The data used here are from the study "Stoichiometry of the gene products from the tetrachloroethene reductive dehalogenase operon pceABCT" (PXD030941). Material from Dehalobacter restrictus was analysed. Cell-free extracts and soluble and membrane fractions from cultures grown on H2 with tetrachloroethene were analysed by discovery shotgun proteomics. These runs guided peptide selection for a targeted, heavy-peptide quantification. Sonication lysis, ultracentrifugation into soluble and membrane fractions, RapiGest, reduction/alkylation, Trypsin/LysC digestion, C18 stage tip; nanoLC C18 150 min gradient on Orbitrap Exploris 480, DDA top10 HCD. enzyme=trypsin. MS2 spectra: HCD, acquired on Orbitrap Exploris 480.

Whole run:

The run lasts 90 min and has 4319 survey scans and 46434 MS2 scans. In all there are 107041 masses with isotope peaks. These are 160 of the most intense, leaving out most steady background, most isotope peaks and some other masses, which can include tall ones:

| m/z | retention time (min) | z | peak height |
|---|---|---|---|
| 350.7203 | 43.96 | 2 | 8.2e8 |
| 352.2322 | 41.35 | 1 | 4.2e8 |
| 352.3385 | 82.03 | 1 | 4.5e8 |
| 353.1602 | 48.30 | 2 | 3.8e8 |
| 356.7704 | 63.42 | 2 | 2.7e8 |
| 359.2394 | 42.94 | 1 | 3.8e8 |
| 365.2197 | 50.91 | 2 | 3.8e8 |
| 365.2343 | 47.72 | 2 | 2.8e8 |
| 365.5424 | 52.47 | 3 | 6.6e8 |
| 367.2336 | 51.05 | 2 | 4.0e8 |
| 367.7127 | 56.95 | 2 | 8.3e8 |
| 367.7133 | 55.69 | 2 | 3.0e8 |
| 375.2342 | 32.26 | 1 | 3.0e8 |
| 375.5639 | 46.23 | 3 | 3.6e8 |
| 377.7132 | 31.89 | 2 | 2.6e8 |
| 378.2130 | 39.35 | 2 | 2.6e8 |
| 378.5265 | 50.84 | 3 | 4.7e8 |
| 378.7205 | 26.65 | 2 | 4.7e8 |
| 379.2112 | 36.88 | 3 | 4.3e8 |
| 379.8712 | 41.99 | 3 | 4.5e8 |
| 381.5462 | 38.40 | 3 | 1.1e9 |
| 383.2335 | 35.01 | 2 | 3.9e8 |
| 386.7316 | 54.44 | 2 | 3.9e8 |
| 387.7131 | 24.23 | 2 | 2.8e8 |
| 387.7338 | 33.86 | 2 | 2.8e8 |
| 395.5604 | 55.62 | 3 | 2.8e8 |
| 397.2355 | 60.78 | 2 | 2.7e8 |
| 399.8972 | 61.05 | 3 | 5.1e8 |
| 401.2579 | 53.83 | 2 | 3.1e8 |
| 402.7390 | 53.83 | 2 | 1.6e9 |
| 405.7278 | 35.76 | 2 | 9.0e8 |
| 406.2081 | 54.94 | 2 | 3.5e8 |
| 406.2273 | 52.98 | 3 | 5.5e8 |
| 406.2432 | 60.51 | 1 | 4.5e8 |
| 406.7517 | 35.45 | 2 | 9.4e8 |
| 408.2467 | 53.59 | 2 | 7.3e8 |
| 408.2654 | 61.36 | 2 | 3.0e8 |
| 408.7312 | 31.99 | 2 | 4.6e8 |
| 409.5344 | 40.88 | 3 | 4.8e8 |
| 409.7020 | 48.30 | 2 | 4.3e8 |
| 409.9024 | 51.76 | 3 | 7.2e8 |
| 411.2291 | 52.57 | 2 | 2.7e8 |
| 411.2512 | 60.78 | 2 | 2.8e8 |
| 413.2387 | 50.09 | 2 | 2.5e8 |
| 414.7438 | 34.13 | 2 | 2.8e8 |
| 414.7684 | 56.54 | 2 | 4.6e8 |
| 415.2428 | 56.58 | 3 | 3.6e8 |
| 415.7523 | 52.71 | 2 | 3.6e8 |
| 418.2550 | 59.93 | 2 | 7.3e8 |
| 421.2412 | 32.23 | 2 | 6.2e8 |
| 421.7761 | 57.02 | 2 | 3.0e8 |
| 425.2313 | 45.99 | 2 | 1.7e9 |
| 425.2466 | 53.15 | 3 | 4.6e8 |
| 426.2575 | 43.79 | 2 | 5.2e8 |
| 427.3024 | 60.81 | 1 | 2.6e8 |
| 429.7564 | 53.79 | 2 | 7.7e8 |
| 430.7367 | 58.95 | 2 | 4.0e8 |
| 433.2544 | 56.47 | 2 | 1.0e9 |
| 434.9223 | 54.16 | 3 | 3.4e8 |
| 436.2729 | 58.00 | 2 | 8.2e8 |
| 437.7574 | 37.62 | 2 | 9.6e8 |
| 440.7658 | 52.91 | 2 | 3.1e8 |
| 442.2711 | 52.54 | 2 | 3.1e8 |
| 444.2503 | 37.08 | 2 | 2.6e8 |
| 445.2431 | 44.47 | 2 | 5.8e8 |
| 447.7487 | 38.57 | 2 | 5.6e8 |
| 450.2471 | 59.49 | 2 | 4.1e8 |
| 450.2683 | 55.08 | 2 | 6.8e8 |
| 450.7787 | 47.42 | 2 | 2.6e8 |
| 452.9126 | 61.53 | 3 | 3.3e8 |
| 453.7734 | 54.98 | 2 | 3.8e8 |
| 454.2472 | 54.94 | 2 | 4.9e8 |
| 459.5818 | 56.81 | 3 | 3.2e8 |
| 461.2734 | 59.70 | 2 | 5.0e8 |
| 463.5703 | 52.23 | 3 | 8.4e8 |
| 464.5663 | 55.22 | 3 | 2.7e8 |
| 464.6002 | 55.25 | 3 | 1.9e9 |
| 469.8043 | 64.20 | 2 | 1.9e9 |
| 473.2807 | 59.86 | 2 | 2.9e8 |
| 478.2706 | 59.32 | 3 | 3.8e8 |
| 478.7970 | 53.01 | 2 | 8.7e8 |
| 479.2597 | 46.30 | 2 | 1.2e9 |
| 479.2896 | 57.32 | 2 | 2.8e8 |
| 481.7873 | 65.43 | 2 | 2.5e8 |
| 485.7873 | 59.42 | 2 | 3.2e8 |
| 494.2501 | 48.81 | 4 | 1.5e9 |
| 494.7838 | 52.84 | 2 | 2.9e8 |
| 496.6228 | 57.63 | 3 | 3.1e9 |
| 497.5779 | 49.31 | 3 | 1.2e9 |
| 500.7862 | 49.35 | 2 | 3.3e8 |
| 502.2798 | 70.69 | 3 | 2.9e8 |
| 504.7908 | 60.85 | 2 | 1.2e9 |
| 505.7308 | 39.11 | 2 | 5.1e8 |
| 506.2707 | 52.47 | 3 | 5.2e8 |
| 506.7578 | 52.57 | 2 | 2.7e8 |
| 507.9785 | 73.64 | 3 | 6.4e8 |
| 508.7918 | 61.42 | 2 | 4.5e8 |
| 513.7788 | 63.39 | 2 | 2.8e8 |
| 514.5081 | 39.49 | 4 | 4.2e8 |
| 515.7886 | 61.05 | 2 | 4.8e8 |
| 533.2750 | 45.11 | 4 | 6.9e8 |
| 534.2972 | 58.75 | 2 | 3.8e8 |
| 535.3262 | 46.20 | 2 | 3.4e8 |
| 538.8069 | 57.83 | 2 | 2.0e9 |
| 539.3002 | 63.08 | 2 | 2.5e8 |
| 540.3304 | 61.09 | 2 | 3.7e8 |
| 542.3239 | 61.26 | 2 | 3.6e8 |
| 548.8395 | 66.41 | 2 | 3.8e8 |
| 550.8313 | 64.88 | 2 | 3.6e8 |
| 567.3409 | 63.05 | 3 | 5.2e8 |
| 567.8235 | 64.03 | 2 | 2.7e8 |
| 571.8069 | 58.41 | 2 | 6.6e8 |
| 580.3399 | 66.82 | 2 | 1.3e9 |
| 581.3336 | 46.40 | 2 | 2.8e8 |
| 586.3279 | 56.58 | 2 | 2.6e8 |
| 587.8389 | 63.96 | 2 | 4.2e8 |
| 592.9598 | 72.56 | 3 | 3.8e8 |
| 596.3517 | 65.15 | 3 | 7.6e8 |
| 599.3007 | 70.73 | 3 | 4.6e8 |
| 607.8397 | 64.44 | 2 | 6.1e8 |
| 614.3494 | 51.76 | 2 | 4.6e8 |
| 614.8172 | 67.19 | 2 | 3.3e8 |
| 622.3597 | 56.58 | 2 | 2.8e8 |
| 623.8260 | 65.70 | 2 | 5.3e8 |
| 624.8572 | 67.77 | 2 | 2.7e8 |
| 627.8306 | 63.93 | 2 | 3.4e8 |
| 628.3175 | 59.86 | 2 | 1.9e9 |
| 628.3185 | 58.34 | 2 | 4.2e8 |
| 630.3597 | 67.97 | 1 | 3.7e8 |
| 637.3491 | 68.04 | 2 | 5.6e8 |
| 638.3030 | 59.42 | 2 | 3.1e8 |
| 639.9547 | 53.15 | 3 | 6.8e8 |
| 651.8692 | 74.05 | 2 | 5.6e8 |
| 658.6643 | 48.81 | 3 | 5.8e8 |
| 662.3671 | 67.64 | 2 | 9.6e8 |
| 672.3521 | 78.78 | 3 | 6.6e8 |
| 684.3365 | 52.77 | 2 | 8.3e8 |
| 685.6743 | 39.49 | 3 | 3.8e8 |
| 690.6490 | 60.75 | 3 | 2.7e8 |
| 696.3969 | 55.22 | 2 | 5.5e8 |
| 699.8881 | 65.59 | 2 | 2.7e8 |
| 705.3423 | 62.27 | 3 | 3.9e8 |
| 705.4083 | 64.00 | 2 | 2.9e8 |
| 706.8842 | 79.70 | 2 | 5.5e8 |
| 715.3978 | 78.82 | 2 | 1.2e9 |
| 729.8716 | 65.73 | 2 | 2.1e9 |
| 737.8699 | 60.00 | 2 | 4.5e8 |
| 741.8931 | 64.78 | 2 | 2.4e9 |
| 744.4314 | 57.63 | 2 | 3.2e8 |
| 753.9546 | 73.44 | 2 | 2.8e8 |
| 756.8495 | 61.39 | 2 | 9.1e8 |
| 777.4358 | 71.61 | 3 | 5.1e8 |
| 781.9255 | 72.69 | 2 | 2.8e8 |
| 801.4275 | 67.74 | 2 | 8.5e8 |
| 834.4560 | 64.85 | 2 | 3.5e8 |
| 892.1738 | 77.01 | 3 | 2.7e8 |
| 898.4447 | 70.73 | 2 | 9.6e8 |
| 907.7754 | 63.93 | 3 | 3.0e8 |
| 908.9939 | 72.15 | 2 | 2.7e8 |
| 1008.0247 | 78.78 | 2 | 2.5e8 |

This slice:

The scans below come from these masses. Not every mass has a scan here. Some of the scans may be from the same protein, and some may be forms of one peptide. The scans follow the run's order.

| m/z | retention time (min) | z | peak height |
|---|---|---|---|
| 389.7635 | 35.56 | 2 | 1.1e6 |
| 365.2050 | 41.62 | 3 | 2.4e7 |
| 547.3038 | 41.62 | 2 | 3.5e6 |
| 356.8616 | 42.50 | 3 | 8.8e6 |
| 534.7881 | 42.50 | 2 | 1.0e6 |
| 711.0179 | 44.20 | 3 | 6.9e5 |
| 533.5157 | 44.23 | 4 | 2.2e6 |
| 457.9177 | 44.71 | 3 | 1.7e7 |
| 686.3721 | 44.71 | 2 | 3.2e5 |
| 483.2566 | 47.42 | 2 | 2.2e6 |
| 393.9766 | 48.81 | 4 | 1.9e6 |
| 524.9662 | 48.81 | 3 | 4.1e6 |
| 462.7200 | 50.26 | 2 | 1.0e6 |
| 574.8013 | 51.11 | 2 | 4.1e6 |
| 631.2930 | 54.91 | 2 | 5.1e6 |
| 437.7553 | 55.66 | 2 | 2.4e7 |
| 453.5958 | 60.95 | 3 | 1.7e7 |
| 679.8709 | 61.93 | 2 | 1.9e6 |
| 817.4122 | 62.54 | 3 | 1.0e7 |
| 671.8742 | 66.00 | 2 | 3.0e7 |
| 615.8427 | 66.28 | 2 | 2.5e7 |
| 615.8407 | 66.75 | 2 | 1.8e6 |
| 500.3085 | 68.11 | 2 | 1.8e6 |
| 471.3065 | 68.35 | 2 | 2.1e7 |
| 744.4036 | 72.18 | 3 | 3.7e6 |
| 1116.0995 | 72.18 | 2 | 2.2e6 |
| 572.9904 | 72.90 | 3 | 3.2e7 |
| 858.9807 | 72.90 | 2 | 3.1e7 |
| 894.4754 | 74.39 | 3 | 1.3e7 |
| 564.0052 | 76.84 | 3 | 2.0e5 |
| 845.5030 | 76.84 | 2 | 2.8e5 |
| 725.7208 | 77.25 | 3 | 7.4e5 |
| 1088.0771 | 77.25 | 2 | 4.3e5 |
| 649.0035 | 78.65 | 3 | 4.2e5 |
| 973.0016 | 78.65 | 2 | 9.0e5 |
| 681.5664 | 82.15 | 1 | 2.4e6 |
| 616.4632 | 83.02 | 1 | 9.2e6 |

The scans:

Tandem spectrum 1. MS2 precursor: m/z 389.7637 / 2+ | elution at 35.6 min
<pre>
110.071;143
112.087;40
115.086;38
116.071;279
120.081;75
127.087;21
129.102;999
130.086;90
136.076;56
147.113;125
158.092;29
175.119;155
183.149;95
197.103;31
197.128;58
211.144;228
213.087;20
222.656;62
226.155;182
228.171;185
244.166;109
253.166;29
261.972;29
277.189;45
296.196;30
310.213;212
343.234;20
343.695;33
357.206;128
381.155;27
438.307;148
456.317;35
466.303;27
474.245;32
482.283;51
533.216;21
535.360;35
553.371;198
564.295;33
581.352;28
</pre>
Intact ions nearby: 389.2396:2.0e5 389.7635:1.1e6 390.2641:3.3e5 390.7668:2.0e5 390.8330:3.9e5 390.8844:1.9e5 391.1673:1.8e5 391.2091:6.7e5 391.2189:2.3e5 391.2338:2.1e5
Leading candidate: PKPIVKP
P(correct): 0.99
Annotation:
ion	m/z
y1	116.071
y2	244.166
y3	343.234
y4	456.317
y5	553.371
y5²⁺	277.189
b2	226.155
b5	535.360
y4-H2O	438.307
int. PIV	310.213

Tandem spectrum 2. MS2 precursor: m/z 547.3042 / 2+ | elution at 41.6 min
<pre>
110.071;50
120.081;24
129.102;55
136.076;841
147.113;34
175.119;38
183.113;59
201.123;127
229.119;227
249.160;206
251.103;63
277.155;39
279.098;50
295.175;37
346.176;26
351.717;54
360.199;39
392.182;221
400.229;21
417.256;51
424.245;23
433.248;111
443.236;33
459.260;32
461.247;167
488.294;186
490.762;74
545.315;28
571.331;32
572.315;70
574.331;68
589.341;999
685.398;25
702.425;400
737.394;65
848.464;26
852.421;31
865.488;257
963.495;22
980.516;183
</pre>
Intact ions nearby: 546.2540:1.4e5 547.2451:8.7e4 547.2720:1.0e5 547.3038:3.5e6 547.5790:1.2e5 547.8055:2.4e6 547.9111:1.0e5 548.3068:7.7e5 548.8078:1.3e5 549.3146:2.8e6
Leading candidate: LDYITANRK
P(correct): 0.99
Annotation:
ion	m/z
y1	147.113
y3	417.256
y4	488.294
y5	589.341
y5²⁺	295.175
y6	702.425
y6²⁺	351.717
y7	865.488
y7²⁺	433.248
y8	980.516
y8²⁺	490.762
b2	229.119
b3	392.182
y1-H2O	129.102
y3-NH3	400.229
y5-H2O	571.331
y5-NH3	572.315
y6-NH3	685.398
y7-NH3	848.464
y7-H2O²⁺	424.245
y8-NH3	963.495
a2	201.123
int. YI-CO	249.160
int. DY-CO	251.103
int. YI	277.155
int. DY	279.098
int. TANR	443.236
Imm-Y	136.076

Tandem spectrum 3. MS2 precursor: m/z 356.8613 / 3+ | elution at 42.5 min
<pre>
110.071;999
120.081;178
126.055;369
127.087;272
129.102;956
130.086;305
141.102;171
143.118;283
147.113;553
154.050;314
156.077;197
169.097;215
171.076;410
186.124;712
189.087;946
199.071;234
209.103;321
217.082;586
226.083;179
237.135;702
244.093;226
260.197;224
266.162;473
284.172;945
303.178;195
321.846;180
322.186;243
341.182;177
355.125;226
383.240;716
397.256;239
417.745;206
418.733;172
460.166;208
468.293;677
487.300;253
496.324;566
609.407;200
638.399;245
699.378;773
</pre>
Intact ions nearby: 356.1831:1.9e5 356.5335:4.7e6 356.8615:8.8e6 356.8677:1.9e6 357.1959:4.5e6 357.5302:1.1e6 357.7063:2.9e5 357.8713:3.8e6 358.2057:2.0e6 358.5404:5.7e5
Leading candidate: SEENLLVHK
P(correct): 0.99
Annotation:
ion	m/z
y1	147.113
y2	284.172
y3	383.240
y4	496.324
y5	609.407
b2	217.082
b4	460.166
y1-H2O	129.102
y1-NH3	130.086
y2-H2O	266.162
y7-H2O²⁺	417.745
b2-H2O	199.071
a2	189.087
int. EN-H2O	226.083
int. VH	237.135
int. EN	244.093
Imm-H	110.071

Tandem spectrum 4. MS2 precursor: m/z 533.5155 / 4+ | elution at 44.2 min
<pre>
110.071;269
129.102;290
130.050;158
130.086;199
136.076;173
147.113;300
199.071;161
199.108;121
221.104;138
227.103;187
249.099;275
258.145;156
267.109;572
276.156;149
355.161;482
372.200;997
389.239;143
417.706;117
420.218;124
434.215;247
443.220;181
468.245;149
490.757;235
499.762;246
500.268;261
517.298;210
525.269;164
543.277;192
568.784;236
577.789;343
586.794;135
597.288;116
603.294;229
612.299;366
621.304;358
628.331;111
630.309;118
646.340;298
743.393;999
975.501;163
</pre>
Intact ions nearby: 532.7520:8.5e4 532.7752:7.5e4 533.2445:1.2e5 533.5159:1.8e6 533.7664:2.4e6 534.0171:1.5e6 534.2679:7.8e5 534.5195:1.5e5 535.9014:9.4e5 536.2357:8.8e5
Leading candidate: EHHDRPLLSSSEPEQIEK
P(correct): 0.99
Annotation:
ion	m/z
y1	147.113
y2	276.156
y3	389.239
y4	517.298
y5	646.340
y6	743.393
y6²⁺	372.200
b2	267.109
b7²⁺	443.220
b8²⁺	499.762
b9²⁺	543.277
b10²⁺	586.794
b11²⁺	630.309
y1-H2O	129.102
y1-NH3	130.086
y2-H2O	258.145
y4-NH3	500.268
y5-H2O	628.331
b2-H2O	249.099
b7-H2O²⁺	434.215
b8-H2O²⁺	490.757
b10-H2O²⁺	577.789
b11-H2O²⁺	621.304
int. EP-CO	199.108
int. EP	227.103
int. PEQ	355.161
int. PEQI	468.245
int. PEQIE	597.288
Imm-H	110.071

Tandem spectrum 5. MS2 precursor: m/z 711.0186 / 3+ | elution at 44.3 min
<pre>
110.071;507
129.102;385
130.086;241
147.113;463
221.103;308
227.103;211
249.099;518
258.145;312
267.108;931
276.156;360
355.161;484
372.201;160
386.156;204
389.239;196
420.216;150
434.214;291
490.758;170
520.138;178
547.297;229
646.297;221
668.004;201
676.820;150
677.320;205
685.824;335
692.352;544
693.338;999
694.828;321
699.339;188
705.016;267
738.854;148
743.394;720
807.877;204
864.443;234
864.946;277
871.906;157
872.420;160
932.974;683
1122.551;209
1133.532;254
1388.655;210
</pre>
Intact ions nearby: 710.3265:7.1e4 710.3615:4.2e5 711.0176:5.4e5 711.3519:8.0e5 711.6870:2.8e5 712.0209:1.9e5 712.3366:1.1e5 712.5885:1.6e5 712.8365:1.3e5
The same neutral mass as scan 4, at another charge and at about the same time. Shared peaks include scan 4's b2, y1, y2, y3, y6 and y6²⁺.
Leading candidate: EHHDRPLLSSSEPEQIEK
P(correct): 0.99
Annotation:
ion	m/z
y1	147.113
y2	276.156
y3	389.239
y6	743.394
y6²⁺	372.201
y10	1133.532
y15²⁺	864.443
y16²⁺	932.974
y17³⁺	668.004
b2	267.108
b12	1388.655
b12²⁺	694.828
b14²⁺	807.877
b15²⁺	871.906
y1-H2O	129.102
y1-NH3	130.086
y2-H2O	258.145
b2-H2O	249.099
b3-H2O	386.156
b7-H2O²⁺	434.214
b8-H2O²⁺	490.758
b12-H2O²⁺	685.824
p-H2O³⁺	705.016
int. EP	227.103
int. PEQ	355.161
Imm-H	110.071
y15²⁺ isotope	864.946

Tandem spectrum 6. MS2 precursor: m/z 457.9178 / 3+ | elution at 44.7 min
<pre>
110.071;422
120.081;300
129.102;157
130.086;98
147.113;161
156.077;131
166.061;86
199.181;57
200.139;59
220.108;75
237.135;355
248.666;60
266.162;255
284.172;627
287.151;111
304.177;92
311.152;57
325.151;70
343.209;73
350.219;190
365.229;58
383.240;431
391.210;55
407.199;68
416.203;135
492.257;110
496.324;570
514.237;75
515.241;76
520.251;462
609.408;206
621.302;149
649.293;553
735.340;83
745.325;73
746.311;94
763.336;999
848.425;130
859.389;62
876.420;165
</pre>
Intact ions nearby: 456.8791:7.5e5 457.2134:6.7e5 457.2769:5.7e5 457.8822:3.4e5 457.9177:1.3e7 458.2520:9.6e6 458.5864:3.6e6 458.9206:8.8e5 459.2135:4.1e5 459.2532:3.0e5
Against scan 3, this peptide measures about 303.17 Da heavier. Shared peaks include that scan's y1, y2, y3, y4 and y5. Moved by the same mass: scan 3's b2 to 520.251 (b4 here), b4 to 763.336 (b6 here).
Leading candidate: FRSEENLLVHK
P(correct): 0.99
Annotation:
ion	m/z
y1	147.113
y2	284.172
y3	383.240
y4	496.324
y4²⁺	248.666
y5	609.408
b2	304.177
b3	391.210
b4	520.251
b5	649.293
b5²⁺	325.151
b6	763.336
b7	876.420
y1-H2O	129.102
y1-NH3	130.086
y2-H2O	266.162
y3-H2O	365.229
b2-NH3	287.151
b6-H2O	745.325
b6-NH3	746.311
b7-NH3	859.389
a4	492.257
a5	621.302
a6	735.340
a7	848.425
int. VH	237.135
int. LVH	350.219
Imm-H	110.071
Imm-F	120.081

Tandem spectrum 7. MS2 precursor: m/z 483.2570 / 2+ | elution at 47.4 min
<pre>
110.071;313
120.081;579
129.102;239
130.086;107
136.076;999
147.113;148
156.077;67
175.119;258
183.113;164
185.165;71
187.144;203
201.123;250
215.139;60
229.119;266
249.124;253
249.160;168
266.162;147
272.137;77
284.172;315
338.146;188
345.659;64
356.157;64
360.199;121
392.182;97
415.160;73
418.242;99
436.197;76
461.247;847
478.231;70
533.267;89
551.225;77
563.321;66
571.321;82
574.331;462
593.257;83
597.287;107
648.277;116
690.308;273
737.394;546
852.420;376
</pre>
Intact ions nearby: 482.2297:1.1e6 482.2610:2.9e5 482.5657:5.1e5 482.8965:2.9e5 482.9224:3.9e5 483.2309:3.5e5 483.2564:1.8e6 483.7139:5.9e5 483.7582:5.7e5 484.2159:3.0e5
Against scan 2, this peptide measures about 128.09 Da lighter. The peaks in common include that scan's b2 and b3. Shifted by that mass: that scan's y4 to 360.199 (y3 here), y5 to 461.247 (y4 here), y6 to 574.331 (y5 here), y7 to 737.394 (y6 here), y8 to 852.420 (y7 here).
Leading candidate: LDYITANR
P(correct): 0.99
Annotation:
ion	m/z
y1	175.119
y3	360.199
y4	461.247
y5	574.331
y6	737.394
y7	852.420
b2	229.119
b3	392.182
y2-NH3	272.137
a2	201.123
int. IT-CO	187.144
int. IT	215.139
Imm-Y	136.076

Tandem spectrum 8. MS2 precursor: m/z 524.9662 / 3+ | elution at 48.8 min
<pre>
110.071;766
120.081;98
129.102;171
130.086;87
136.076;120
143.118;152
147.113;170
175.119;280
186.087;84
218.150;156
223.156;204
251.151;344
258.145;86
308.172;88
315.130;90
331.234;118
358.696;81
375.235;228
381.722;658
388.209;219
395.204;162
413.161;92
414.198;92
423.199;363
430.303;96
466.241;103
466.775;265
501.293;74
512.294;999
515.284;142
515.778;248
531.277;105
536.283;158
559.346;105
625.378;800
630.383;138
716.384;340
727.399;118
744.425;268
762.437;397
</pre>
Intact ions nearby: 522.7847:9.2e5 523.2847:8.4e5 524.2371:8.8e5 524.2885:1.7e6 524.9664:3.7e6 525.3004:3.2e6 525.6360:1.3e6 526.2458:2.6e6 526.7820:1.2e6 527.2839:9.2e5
Leading candidate: LHHISAGINAEVIAK
P(correct): 0.99
Annotation:
ion	m/z
y1	147.113
y2	218.150
y3	331.234
y4	430.303
y5	559.346
y6	630.383
y7	744.425
b2	251.151
b3	388.209
b4	501.293
b7	716.384
b7²⁺	358.696
y1-H2O	129.102
y1-NH3	130.086
y7-NH3	727.399
a2	223.156
int. NAE	315.130
int. NAEV	414.198
Imm-H	110.071

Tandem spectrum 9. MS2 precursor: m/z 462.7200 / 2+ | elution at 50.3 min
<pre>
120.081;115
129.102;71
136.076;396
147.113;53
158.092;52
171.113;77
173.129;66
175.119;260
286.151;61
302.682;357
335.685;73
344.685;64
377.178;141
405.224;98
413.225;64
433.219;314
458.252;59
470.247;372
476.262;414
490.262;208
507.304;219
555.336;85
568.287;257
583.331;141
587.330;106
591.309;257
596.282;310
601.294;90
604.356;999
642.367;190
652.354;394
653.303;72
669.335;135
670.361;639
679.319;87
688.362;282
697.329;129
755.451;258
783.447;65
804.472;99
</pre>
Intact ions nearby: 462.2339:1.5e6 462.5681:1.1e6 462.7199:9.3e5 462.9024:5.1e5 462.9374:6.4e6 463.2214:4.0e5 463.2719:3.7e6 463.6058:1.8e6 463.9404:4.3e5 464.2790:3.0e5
Leading candidate: not identified
Seems to contain ions of: REFYTPTLSDR, 3+, precursor 462.23. Ions: y1 175.119, b2 286.151, y3 377.178, b3 433.219, y4 490.262, y5 591.309, b4 596.282, y6 688.362, b5 697.329

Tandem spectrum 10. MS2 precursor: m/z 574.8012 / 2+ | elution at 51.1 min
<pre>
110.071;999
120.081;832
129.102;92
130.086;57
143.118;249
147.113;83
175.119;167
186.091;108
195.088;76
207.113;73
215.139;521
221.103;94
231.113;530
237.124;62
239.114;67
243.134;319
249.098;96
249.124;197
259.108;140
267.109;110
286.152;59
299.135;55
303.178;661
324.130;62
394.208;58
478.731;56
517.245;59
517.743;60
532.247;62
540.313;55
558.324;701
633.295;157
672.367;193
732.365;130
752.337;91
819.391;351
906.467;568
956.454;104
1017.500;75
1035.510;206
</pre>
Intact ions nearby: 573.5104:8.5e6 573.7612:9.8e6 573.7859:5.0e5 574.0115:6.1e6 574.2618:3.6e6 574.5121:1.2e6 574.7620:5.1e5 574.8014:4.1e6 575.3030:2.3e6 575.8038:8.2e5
Leading candidate: IESFNPGGSIK
P(correct): 0.99
Annotation:
ion	m/z
y1	147.113
y6	558.324
y7	672.367
y9	906.467
y10	1035.510
b2	243.134
y1-H2O	129.102
y1-NH3	130.086
y6-H2O	540.313
y10-H2O	1017.500
a2	215.139
int. PGGS	299.135
Imm-F	120.081
Looks chimeric with: EFGIEHGMMTTTHSVTNDQR, 4+, precursor 573.51. Ions: y1 175.119, y2 303.178, y4 532.247, y5 633.295, y6 732.365, y7 819.391, y8 956.454

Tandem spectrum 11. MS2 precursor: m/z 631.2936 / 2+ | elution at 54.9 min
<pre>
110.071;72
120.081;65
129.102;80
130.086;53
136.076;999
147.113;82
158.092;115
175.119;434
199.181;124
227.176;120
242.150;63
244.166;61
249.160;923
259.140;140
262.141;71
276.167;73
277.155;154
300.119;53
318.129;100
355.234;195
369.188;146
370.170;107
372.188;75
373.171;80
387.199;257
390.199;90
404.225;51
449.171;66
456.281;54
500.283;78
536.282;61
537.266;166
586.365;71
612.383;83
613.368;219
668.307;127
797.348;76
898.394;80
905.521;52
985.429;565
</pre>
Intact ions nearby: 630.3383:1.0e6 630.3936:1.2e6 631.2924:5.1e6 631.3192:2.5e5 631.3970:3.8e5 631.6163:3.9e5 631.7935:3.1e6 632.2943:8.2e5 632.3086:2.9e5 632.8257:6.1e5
Leading candidate: YISTEMFQDK
P(correct): 0.99
Annotation:
ion	m/z
y1	147.113
y2	262.141
y3	390.199
y4	537.266
y5	668.307
y6	797.348
y7	898.394
y8	985.429
b2	277.155
y1-H2O	129.102
y1-NH3	130.086
y3-H2O	372.188
y3-NH3	373.171
b2-H2O	259.140
a2	249.160
int. STE-H2O	300.119
int. STE	318.129
int. STEM	449.171
Imm-F	120.081
Imm-Y	136.076

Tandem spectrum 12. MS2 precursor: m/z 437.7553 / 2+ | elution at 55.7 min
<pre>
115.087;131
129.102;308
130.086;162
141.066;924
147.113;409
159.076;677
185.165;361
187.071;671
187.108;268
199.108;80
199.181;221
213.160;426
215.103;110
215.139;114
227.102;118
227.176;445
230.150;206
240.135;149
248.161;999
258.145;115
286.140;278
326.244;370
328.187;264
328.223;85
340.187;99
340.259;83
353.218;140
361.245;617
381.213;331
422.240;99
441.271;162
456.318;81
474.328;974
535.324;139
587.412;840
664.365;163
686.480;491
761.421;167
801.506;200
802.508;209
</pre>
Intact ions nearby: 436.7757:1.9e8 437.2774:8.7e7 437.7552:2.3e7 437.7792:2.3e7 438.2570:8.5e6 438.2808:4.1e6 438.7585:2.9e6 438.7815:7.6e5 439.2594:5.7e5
Leading candidate: IPEIFQK
P(correct): 0.90
Annotation:
ion	m/z
y1	147.113
y3	422.240
y4	535.324
y5	664.365
y6	761.421
y6²⁺	381.213
b3	340.187
y1-H2O	129.102
y1-NH3	130.086
y2-NH3	258.145
Looks chimeric with: ADVILLTK, 2+, precursor 436.78. Ions: b2 187.071, y2 248.161, b3 286.140, y3 361.245, y4 474.328, y5 587.412, y6 686.480, y7 801.506

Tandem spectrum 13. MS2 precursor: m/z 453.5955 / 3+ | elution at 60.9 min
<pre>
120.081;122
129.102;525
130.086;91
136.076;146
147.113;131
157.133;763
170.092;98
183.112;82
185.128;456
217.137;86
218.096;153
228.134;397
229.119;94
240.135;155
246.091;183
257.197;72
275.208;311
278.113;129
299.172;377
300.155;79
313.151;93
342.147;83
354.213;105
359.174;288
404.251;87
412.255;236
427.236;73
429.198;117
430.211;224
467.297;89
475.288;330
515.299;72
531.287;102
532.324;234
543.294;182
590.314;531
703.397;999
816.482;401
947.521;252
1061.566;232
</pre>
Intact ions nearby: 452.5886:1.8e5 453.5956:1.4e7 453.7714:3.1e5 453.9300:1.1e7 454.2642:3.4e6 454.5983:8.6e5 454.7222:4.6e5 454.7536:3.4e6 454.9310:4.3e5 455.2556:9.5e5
Leading candidate: IALNMILDAEKK
P(correct): 0.99
Annotation:
ion	m/z
y1	147.113
y2	275.208
y3	404.251
y4	475.288
y5	590.314
y6	703.397
y7	816.482
y8	947.521
y9	1061.566
y9²⁺	531.287
b2	185.128
b4	412.255
b5	543.294
y1-H2O	129.102
y1-NH3	130.086
y2-H2O	257.197
a2	157.133
a5	515.299
int. NM-CO	218.096
int. LN	228.134
int. LD	229.119
int. NM	246.091
int. ALN	299.172
int. LDA	300.155
int. LNM	359.174
int. LDAE	429.198
int. ALNM	430.211

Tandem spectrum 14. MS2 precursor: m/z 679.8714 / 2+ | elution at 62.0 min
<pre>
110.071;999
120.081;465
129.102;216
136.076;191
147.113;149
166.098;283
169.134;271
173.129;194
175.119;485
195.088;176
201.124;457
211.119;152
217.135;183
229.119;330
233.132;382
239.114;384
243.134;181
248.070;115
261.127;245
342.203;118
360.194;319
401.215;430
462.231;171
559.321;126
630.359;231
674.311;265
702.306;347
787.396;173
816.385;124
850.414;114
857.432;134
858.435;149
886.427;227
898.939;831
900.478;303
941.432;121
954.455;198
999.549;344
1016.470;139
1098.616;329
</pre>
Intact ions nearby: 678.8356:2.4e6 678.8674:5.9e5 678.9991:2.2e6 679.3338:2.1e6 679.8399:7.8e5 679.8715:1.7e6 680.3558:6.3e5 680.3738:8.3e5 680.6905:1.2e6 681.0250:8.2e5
Leading candidate: M[Oxidation]IVVILPDTGER
P(correct): 0.99
Annotation:
ion	m/z
y1	175.119
y4	462.231
y6	674.311
y7	787.396
y8	900.478
y9	999.549
y10	1098.616
b2	261.127
b3	360.194
a2	233.132

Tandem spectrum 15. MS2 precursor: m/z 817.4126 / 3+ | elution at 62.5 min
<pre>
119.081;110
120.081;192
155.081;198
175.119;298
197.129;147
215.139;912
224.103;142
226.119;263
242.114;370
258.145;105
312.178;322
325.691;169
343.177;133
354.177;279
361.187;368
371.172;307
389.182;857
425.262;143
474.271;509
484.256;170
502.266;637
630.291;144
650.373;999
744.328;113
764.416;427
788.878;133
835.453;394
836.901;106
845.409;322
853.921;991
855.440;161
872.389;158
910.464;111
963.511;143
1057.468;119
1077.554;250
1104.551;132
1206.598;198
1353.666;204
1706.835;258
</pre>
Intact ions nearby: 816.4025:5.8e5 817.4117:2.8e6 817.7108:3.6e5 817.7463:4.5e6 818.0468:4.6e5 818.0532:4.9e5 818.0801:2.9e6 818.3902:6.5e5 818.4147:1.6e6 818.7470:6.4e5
Leading candidate: EIPGSFIPQQFENQANPQIHR
P(correct): 0.99
Annotation:
ion	m/z
y1	175.119
y2	312.178
y3	425.262
y5	650.373
y5²⁺	325.691
y6	764.416
y7	835.453
y8	963.511
y9	1077.554
y10	1206.598
y11	1353.666
y14	1706.835
y14²⁺	853.921
y15²⁺	910.464
y19²⁺	1104.551
y14-NH3²⁺	845.409
a2	215.139
int. PG	155.081
int. PGS-H2O	224.103
int. PQ	226.119
int. PGS	242.114
int. PQQ	354.177
int. PGSF	389.182
int. PGSFI	502.266
int. PQQFE	630.291
int. PQQFEN	744.328
Imm-F	120.081

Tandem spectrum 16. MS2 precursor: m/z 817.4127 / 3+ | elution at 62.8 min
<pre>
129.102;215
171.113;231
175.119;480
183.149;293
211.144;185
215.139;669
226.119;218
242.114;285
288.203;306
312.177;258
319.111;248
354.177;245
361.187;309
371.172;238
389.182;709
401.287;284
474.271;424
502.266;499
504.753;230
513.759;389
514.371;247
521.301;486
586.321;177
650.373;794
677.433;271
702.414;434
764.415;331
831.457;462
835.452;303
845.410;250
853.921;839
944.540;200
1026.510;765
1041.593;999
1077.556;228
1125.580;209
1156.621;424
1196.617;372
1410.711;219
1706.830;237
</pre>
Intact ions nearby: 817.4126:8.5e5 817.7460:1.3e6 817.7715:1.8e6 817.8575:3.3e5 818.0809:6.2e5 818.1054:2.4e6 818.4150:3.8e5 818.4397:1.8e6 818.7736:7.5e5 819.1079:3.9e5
The same precursor as scan 15 and at about the same time. The peaks in common include scan 15's y1, y2, y5, y6, y7, y9, y14 and y14²⁺.
Leading candidate: EIPGSFIPQQFENQANPQIHR
P(correct): 0.90
Annotation:
ion	m/z
y1	175.119
y2	312.177
y5	650.373
y6	764.415
y7	835.452
y9	1077.556
y14	1706.830
y14²⁺	853.921
y14-NH3²⁺	845.410
a2	215.139
int. PGS	242.114
int. PQQ	354.177
int. PGSF	389.182
int. PGSFI	502.266
Looks chimeric with: LGTGEKPEVDVAVDPLEGTNLVAK, 3+, precursor 817.77. Ions: b2 171.113, b6 586.321, y7 702.414, y8 831.457, y9 944.540, b10 1026.510, y10 1041.593, b11 1125.580, y11 1156.621, b12 1196.617, b14 1410.711

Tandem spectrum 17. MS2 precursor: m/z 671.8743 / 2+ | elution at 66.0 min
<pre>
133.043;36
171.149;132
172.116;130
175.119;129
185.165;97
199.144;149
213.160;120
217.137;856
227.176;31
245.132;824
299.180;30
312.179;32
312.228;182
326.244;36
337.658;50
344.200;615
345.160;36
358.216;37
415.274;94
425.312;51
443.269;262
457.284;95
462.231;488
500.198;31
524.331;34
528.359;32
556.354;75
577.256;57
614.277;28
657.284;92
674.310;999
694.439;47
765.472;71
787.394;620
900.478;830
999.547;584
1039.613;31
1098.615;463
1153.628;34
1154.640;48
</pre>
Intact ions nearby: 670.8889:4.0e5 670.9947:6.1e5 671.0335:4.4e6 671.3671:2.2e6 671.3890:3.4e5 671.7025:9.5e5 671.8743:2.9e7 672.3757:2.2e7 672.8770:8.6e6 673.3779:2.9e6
Relative to scan 14, the neutral mass is about 15.99 Da lighter. The peaks in common include that scan's y1, y4, y6, y7, y8, y9 and y10. Moved by the same mass: scan 14's b2 to 245.132, b3 to 344.200.
Leading candidate: MIVVILPDTGER
P(correct): 0.99
Annotation:
ion	m/z
y1	175.119
y4	462.231
y5	577.256
y6	674.310
y6²⁺	337.658
y7	787.394
y8	900.478
y9	999.547
y10	1098.615
b2	245.132
b3	344.200
b4	443.269
b5	556.354
y6-NH3	657.284
a2	217.137
a4	415.274
a5	528.359
int. VV-CO	171.149
int. IV-CO	185.165
int. VV	199.144
int. IV	213.160
int. IL	227.176
int. IVV	312.228
int. VIL	326.244
int. IVVI	425.312
int. PDTGE	500.198

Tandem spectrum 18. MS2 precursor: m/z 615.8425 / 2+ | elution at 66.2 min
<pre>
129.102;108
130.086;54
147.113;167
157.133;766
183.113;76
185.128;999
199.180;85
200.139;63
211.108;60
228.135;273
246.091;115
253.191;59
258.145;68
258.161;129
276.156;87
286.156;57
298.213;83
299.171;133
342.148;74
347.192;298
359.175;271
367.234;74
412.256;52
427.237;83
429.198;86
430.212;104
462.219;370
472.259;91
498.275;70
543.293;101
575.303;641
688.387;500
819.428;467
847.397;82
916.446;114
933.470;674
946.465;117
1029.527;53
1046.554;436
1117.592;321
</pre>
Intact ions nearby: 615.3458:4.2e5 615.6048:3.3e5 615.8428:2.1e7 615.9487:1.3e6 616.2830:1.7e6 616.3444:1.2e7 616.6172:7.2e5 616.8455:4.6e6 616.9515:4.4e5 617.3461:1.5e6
Against scan 13, the neutral mass is about 128.09 Da lighter. Shared peaks include that scan's b2, b4, b5 and y1. Moved by the same mass: that scan's y3 to 276.156 (y2 here), y4 to 347.192 (y3 here), y5 to 462.219 (y4 here), y6 to 575.303 (y5 here), y7 to 688.387 (y6 here).
Leading candidate: IALNMILDAEK
P(correct): 0.99
Annotation:
ion	m/z
y1	147.113
y2	276.156
y3	347.192
y4	462.219
y5	575.303
y6	688.387
y7	819.428
y8	933.470
y9	1046.554
y10	1117.592
b2	185.128
b3	298.213
b4	412.256
b5	543.293
y1-H2O	129.102
y1-NH3	130.086
y2-H2O	258.145
y8-NH3	916.446
y9-NH3	1029.527
a2	157.133
int. LN-CO	200.139
int. LN	228.135
int. NM	246.091
int. ALN	299.171
int. LNM	359.175
int. LDAE	429.198
int. ALNM	430.212
int. LNMI	472.259

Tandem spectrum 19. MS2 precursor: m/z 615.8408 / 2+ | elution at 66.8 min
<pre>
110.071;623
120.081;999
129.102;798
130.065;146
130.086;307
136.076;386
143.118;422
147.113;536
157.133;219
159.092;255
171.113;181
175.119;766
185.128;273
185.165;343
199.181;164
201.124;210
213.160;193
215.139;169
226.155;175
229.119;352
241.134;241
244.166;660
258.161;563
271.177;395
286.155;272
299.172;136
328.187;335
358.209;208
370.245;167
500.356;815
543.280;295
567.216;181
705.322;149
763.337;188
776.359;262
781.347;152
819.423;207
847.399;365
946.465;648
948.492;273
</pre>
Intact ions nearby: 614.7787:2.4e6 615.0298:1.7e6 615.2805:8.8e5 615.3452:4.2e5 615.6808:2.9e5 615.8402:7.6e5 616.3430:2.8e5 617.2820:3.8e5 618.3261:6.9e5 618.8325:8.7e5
Same precursor as scan 18. Shared peaks include that scan's b2, y1 and y7.
Leading candidate: IALNMILDAEK
P(correct): 0.90
Annotation:
ion	m/z
y1	147.113
y7	819.423
b2	185.128
y1-H2O	129.102
y1-NH3	130.086
a2	157.133

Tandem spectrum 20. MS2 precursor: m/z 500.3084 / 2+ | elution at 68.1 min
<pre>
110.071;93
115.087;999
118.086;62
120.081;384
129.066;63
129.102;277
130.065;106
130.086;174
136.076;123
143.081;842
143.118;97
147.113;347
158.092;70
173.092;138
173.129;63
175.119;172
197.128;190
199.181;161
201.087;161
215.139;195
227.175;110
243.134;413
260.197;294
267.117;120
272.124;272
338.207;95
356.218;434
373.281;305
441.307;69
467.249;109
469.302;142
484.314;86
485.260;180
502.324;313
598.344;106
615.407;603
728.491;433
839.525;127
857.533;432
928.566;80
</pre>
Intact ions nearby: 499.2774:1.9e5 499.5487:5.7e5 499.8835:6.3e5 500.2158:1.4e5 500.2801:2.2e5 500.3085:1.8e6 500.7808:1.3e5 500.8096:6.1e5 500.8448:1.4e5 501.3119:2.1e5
Leading candidate: AAEILELLK
P(correct): 0.99
Annotation:
ion	m/z
y1	147.113
y2	260.197
y3	373.281
y4	502.324
y5	615.407
y6	728.491
y7	857.533
y8	928.566
b2	143.081
b3	272.124
y1-H2O	129.102
y1-NH3	130.086
y4-H2O	484.314
y7-H2O	839.525
a2	115.087
int. AE-CO	173.092
int. IL-CO	199.181
int. AE	201.087
int. EI-CO	215.139
int. IL	227.175
int. EI	243.134
int. EIL-H2O	338.207
int. EIL	356.218
int. ILEL	469.302
int. EILE	485.260

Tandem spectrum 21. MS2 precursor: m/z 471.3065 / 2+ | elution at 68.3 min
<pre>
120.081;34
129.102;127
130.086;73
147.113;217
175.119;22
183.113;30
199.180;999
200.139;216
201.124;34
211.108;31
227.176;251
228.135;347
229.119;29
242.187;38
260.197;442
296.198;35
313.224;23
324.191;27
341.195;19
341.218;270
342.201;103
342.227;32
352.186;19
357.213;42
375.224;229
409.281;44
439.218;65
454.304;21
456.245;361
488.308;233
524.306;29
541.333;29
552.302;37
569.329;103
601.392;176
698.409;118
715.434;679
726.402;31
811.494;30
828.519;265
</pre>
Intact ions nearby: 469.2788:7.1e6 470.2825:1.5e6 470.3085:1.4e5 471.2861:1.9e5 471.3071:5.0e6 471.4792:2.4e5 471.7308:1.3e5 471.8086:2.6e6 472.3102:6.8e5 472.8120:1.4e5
Leading candidate: LLNLLDIK
P(correct): 0.99
Annotation:
ion	m/z
y1	147.113
y2	260.197
y3	375.224
y4	488.308
y5	601.392
y6	715.434
y7	828.519
b2	227.176
b3	341.218
b4	454.304
y1-H2O	129.102
y1-NH3	130.086
y2-H2O	242.187
y3-H2O	357.213
y6-NH3	698.409
y7-NH3	811.494
b3-NH3	324.191
a2	199.180
a3	313.224
int. LN-CO	200.139
int. LD-CO	201.124
int. LN	228.135
int. LD	229.119
int. LLD	342.201
int. NLLD	456.245

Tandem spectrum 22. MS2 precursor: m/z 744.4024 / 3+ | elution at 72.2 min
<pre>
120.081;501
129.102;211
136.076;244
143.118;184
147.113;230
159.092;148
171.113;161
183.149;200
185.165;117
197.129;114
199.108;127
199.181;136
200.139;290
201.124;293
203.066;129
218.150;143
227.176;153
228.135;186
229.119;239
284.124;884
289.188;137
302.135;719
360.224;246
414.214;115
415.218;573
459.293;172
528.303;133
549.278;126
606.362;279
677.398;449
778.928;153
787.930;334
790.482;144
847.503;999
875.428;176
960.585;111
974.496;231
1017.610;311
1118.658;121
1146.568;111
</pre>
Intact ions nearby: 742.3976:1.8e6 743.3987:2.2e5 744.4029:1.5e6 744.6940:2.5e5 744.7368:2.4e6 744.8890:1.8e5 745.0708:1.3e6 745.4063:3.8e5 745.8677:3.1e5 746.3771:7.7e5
Leading candidate: DSVIIEPTSGNTGIGLAFVAAAK
P(correct): 0.99
Annotation:
ion	m/z
y1	147.113
y2	218.150
y3	289.188
y4	360.224
y5	459.293
y6	606.362
y7	677.398
y8	790.482
y9	847.503
y10	960.585
y11	1017.610
y12	1118.658
y17²⁺	787.930
b2	203.066
b3	302.135
b4	415.218
b5	528.303
y1-H2O	129.102
y2-H2O	200.139
y2-NH3	201.124
y17-H2O²⁺	778.928
b3-H2O	284.124
int. GI-CO	143.118
int. GI	171.113
int. PT	199.108
int. II-CO	199.181
int. II	227.176
int. GIG	228.135
Imm-F	120.081

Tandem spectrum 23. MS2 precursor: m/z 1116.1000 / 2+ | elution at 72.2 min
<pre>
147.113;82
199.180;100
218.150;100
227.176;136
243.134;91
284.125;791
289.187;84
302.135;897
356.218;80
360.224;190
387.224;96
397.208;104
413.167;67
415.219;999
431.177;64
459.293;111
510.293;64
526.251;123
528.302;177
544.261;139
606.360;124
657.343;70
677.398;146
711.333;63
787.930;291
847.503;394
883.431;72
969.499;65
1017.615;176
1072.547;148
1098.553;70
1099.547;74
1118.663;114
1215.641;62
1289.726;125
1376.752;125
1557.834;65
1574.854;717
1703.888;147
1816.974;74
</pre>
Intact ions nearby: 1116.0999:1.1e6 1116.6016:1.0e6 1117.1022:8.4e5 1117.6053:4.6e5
Same neutral mass as scan 22, in a different charge state and at about the same time. The peaks in common include that scan's y4, y5, y6, y7, y9, y11, y12 and y17²⁺.
Leading candidate: DSVIIEPTSGNTGIGLAFVAAAK
P(correct): 0.99
Annotation:
ion	m/z
y1	147.113
y2	218.150
y3	289.187
y4	360.224
y5	459.293
y6	606.360
y7	677.398
y9	847.503
y11	1017.615
y12	1118.663
y14	1289.726
y15	1376.752
y17	1574.854
y17²⁺	787.930
y18	1703.888
y19	1816.974
b3	302.135
b4	415.219
b5	528.302
b6	657.343
y17-NH3	1557.834
b3-H2O	284.125
b4-H2O	397.208
b5-H2O	510.293
a4	387.224
int. II-CO	199.180
int. II	227.176
int. IE	243.134
int. IIE	356.218

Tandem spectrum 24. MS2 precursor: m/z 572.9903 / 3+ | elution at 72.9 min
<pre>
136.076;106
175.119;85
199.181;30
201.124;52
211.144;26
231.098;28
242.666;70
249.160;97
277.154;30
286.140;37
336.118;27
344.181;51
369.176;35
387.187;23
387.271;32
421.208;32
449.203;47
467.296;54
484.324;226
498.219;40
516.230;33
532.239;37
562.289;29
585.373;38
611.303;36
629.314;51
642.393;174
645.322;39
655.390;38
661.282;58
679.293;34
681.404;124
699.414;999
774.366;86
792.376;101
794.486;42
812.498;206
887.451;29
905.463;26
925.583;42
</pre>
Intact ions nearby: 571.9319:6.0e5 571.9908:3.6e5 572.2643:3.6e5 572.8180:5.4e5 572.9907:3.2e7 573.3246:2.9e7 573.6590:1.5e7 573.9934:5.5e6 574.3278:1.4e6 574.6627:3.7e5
Leading candidate: IYDGLTELIGGTPLVR
P(correct): 0.99
Annotation:
ion	m/z
y1	175.119
y3	387.271
y4	484.324
y4²⁺	242.666
y5	585.373
y6	642.393
y7	699.414
y8	812.498
y9	925.583
b2	277.154
b4	449.203
b5	562.289
b7	792.376
b8	905.463
y4-NH3	467.296
y7-H2O	681.404
y8-H2O	794.486
b6-H2O	645.322
b7-H2O	774.366
b8-H2O	887.451
a2	249.160
a4	421.208
int. PL	211.144
int. TE	231.098
int. DGL	286.140
int. YDG	336.118
int. LTE	344.181
int. DGLT	387.187
Imm-Y	136.076

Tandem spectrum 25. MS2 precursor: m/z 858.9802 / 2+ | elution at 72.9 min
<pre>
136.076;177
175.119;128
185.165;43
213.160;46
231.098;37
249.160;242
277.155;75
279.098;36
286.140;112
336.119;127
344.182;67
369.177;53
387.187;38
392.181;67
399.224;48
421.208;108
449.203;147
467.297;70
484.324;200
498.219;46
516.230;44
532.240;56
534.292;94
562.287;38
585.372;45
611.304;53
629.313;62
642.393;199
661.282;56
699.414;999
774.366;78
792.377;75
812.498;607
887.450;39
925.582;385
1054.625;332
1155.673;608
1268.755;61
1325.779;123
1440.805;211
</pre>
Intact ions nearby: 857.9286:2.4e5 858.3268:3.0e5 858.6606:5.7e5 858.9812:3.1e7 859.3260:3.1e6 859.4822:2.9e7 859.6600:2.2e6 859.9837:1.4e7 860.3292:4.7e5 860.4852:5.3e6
Same neutral mass as scan 24, in a different charge state and at about the same time. Recurring here: that scan's b7, y1, y4, y5, y6, y7, y8 and y9.
Leading candidate: IYDGLTELIGGTPLVR
P(correct): 0.99
Annotation:
ion	m/z
y1	175.119
y4	484.324
y5	585.372
y6	642.393
y7	699.414
y8	812.498
y9	925.582
y10	1054.625
y11	1155.673
y12	1268.755
y13	1325.779
y14	1440.805
b2	277.155
b3	392.181
b4	449.203
b5	562.287
b7	792.377
y4-NH3	467.297
b7-H2O	774.366
b8-H2O	887.450
a2	249.160
a4	421.208
a5	534.292
int. LV-CO	185.165
int. LV	213.160
int. TE	231.098
int. YD	279.098
int. DGL	286.140
int. YDG	336.119
int. LTE	344.182
int. DGLT	387.187
Imm-Y	136.076

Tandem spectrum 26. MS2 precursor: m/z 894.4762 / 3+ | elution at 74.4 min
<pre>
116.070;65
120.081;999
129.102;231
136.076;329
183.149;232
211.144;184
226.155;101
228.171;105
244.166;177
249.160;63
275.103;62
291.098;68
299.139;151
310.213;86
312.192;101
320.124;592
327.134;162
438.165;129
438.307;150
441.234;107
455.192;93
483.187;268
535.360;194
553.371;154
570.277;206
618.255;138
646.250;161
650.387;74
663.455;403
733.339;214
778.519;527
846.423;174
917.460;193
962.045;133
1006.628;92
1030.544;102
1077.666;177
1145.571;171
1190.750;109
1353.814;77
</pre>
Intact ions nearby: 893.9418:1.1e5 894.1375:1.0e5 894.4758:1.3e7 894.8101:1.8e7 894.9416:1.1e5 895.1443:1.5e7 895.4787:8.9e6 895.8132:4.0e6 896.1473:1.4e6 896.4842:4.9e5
Compared with scan 1, the neutral mass is about 1902.89 Da heavier. Shared peaks include scan 1's y1, y2 and y5.
Leading candidate: DGFYYIPITEEYLALDPKPIVKP
P(correct): 0.99
Annotation:
ion	m/z
y1	116.070
y2	244.166
y5	553.371
y7	778.519
y9	1006.628
y10	1077.666
y11	1190.750
y12	1353.814
y17²⁺	962.045
b3	320.124
b4	483.187
b5	646.250
y2-H2O	226.155
y4-H2O	438.307
a4	455.192
a5	618.255
int. IP-CO	183.149
int. IP	211.144
int. VK	228.171
int. YY-CO	299.139
int. PIV	310.213
int. PIT	312.192
int. YY	327.134
int. PITE	441.234
int. PKPIV	535.360
int. PITEE	570.277
int. PKPIVK	663.455
int. PITEEY	733.339
Imm-F	120.081
Imm-Y	136.076

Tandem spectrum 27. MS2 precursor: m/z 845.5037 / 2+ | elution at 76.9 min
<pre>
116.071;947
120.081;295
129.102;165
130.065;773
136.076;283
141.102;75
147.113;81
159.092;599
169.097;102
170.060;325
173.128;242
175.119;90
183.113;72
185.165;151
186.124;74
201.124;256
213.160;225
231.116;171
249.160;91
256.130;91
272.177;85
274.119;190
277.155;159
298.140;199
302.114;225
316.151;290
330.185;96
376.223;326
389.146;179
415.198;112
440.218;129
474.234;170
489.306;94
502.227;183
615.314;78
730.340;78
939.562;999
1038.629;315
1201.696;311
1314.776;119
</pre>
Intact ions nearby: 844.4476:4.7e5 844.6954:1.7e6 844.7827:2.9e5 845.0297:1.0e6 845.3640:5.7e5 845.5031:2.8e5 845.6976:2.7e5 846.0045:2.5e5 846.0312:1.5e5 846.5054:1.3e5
Leading candidate: LVYLYVPLEIALQR
P(correct): 0.90
Annotation:
ion	m/z
y1	175.119
y8	939.562
y9	1038.629
y10	1201.696
y11	1314.776
b2	213.160
b3	376.223
b4	489.306
a2	185.165
int. YLY	440.218
Imm-Y	136.076

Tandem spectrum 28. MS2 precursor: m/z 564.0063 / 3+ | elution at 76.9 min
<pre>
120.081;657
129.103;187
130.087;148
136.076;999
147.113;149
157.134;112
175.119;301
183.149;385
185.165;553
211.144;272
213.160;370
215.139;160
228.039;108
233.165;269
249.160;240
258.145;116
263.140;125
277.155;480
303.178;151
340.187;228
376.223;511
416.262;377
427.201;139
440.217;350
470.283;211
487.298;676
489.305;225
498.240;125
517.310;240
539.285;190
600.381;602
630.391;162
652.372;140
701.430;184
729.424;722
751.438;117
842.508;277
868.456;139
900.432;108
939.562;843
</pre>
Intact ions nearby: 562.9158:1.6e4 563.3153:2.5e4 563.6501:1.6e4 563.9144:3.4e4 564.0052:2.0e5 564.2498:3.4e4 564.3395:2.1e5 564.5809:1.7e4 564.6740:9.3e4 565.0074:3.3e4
The same neutral mass as scan 27, in a different charge state and at about the same time. The peaks in common include scan 27's b2, b3, b4, y1 and y8.
Leading candidate: LVYLYVPLEIALQR
P(correct): 0.90
Annotation:
ion	m/z
y1	175.119
y2	303.178
y3	416.262
y4	487.298
y5	600.381
y6	729.424
y7	842.508
y8	939.562
y8²⁺	470.283
b2	213.160
b3	376.223
b4	489.305
b5	652.372
b6	751.438
a2	185.165
int. PL-CO	183.149
int. PL	211.144
int. YL-CO	249.160
int. VY	263.140
int. YL	277.155
int. PLE	340.187
int. YLY	440.217
int. VYLY	539.285
Imm-Y	136.076

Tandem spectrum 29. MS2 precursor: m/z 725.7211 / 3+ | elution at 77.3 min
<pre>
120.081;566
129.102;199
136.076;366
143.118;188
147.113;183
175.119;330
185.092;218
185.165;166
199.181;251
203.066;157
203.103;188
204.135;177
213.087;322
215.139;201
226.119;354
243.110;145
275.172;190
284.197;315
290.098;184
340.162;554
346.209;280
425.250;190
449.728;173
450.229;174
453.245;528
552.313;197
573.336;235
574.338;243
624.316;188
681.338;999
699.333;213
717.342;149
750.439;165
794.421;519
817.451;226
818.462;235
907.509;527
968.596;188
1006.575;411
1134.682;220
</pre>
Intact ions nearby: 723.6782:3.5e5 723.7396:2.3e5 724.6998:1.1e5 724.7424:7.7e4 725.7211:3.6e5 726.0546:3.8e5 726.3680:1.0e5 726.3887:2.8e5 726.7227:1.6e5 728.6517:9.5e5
Leading candidate: SDSLNSIPQNIVLIGFMAAGK
P(correct): 0.99
Annotation:
ion	m/z
y1	147.113
y2	204.135
y3	275.172
y4	346.209
y6	624.316
y7	681.338
y8	794.421
y9	907.509
y10	1006.575
b2	203.066
b3	290.098
b7	717.342
y1-H2O	129.102
b7-H2O	699.333
int. PQ	226.119
int. QN	243.110
int. LIG	284.197
int. PQN	340.162
int. IPQN	453.245
int. PQNIV	552.313
Imm-F	120.081

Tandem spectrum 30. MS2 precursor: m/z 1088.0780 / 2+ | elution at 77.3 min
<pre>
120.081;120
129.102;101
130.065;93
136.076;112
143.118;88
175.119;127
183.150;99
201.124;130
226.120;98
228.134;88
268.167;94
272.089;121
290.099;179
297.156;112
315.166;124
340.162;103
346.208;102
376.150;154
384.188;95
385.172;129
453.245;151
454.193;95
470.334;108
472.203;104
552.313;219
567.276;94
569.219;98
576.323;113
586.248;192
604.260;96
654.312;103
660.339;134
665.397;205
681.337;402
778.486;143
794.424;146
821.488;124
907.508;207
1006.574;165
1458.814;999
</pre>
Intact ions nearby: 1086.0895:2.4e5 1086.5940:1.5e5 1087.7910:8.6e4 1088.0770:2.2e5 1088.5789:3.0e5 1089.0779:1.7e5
The same neutral mass as scan 29, in a different charge state and at about the same time. The peaks in common include scan 29's b3, y4, y7, y8, y9 and y10.
Leading candidate: SDSLNSIPQNIVLIGFMAAGK
P(correct): 0.90
Annotation:
ion	m/z
y4	346.208
y7	681.337
y8	794.424
y9	907.508
y10	1006.574
y14	1458.814
b3	290.099
b6	604.260
y1-H2O	129.102
b3-H2O	272.089
b4-H2O	385.172
b6-H2O	586.248
int. SL	201.124
int. PQ	226.120
int. LN	228.134
int. SLN-H2O	297.156
int. SLN	315.166
int. PQN	340.162
int. IPQN	453.245
int. PQNIV	552.313
int. PQNIVL	665.397
Imm-F	120.081

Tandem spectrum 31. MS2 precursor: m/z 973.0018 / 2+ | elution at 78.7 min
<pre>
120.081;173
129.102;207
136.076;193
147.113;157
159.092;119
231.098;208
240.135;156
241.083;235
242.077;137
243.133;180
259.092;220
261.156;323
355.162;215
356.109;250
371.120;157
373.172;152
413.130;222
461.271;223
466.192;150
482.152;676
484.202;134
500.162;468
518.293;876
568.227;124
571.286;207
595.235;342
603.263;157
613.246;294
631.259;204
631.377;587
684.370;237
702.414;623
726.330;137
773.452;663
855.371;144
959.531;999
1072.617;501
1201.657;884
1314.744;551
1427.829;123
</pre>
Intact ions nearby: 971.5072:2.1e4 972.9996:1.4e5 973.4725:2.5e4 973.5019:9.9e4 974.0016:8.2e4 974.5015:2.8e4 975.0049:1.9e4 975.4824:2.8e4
Leading candidate: EEDGSLIEIWAAIGSLNK
P(correct): 0.99
Annotation:
ion	m/z
y1	147.113
y2	261.156
y4	461.271
y5	518.293
y6	631.377
y7	702.414
y8	773.452
y9	959.531
y10	1072.617
y11	1201.657
y12	1314.744
y13	1427.829
b2	259.092
b6	631.259
y1-H2O	129.102
b2-H2O	241.083
b3-H2O	356.109
b4-H2O	413.130
b5-H2O	500.162
b6-H2O	613.246
b7-H2O	726.330
b8-H2O	855.371
a2	231.098
a6	603.263
int. IE	243.133
int. DGSL	373.172
Imm-W	159.092

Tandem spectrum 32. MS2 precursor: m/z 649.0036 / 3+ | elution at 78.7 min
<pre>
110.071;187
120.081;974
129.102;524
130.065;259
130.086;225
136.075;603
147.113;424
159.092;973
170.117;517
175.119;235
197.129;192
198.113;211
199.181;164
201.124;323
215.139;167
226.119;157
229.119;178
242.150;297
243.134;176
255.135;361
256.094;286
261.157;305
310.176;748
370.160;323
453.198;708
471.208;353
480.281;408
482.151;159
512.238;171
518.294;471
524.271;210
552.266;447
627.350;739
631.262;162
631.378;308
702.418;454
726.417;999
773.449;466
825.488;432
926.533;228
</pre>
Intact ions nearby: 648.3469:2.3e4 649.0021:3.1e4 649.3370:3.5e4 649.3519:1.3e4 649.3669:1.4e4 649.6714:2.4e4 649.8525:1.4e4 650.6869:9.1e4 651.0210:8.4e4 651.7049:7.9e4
Same neutral mass as scan 31, at another charge and at about the same time. Shared peaks include scan 31's b6, y1, y2, y5, y6, y7 and y8.
Leading candidate: EEDGSLIEIWAAIGSLNK
P(correct): 0.90
Annotation:
ion	m/z
y1	147.113
y2	261.157
y5	518.294
y6	631.378
y7	702.418
y8	773.449
b6	631.262
y1-H2O	129.102
y1-NH3	130.086
int. AIG	242.150
Imm-W	159.092

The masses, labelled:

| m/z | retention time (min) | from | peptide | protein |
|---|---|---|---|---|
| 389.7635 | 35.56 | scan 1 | PKPIVKP | Uncharacterized protein (A0A857DLX4) |
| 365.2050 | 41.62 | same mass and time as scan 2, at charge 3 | LDYITANRK | Uncharacterized protein (A0A857DLX4) |
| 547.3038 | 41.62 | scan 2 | LDYITANRK | Uncharacterized protein (A0A857DLX4) |
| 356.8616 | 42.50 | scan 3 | SEENLLVHK | aroK |
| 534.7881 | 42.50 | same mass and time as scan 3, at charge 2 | SEENLLVHK | aroK |
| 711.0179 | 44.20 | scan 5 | EHHDRPLLSSSEPEQIEK | aroK |
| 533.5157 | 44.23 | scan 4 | EHHDRPLLSSSEPEQIEK | aroK |
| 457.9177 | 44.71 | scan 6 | FRSEENLLVHK | aroK |
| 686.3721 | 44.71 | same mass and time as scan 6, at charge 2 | FRSEENLLVHK | aroK |
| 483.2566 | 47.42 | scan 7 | LDYITANR | Uncharacterized protein (A0A857DLX4) |
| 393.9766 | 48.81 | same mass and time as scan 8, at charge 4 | LHHISAGINAEVIAK | cysK |
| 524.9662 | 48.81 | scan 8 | LHHISAGINAEVIAK | cysK |
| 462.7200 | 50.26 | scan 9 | unlabelled | - |
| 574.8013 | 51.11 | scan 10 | IESFNPGGSIK | cysK |
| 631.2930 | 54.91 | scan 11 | YISTEMFQDK | cysK |
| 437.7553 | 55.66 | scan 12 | IPEIFQK | aroK |
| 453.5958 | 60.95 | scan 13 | IALNMILDAEKK | cysK |
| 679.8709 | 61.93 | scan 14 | M[Oxidation]IVVILPDTGER | cysK |
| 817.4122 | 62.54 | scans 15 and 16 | EIPGSFIPQQFENQANPQIHR | cysK |
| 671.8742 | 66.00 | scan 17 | MIVVILPDTGER | cysK |
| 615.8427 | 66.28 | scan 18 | IALNMILDAEK | cysK |
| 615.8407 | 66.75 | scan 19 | IALNMILDAEK | cysK |
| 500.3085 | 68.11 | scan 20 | AAEILELLK | aroK |
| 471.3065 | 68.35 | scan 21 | LLNLLDIK | Uncharacterized protein (A0A857DLX4) |
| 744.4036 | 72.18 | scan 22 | DSVIIEPTSGNTGIGLAFVAAAK | cysK |
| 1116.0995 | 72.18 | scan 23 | DSVIIEPTSGNTGIGLAFVAAAK | cysK |
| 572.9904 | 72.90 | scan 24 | IYDGLTELIGGTPLVR | cysK |
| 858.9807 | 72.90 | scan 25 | IYDGLTELIGGTPLVR | cysK |
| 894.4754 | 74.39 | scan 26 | DGFYYIPITEEYLALDPKPIVKP | Uncharacterized protein (A0A857DLX4) |
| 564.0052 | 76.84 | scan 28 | LVYLYVPLEIALQR | aroK |
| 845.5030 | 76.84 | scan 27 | LVYLYVPLEIALQR | aroK |
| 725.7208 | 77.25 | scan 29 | SDSLNSIPQNIVLIGFMAAGK | aroK |
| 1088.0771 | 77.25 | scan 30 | SDSLNSIPQNIVLIGFMAAGK | aroK |
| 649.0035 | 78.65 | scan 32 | EEDGSLIEIWAAIGSLNK | Uncharacterized protein (A0A857DLX4) |
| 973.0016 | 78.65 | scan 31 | EEDGSLIEIWAAIGSLNK | Uncharacterized protein (A0A857DLX4) |
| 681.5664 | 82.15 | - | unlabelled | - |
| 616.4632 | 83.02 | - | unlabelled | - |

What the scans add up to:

- Scans 1, 2, 7, 21, 26, 31 and 32: 6 peptides of Uncharacterized protein (GQ588_11020, A0A857DLX4). These scans cover residues 141-167, 195-202 and 219-241 of its 241 residues.
- Scans 3, 4, 5, 6, 12, 20, 27, 28, 29 and 30: 7 peptides of Shikimate kinase (aroK, A0A857DIN0). These scans cover residues 2-22, 52-58, 64-74, 105-118, 121-138 and 165-173 of its 179 residues.
- Scans 8, 10, 11, 13, 14, 15, 16, 17, 18, 19, 22, 23, 24 and 25: 9 peptides of Cysteine synthase (cysK, A0A857DJE8). These scans cover residues 4-45, 48-59, 65-87, 136-156 and 288-309 of its 309 residues.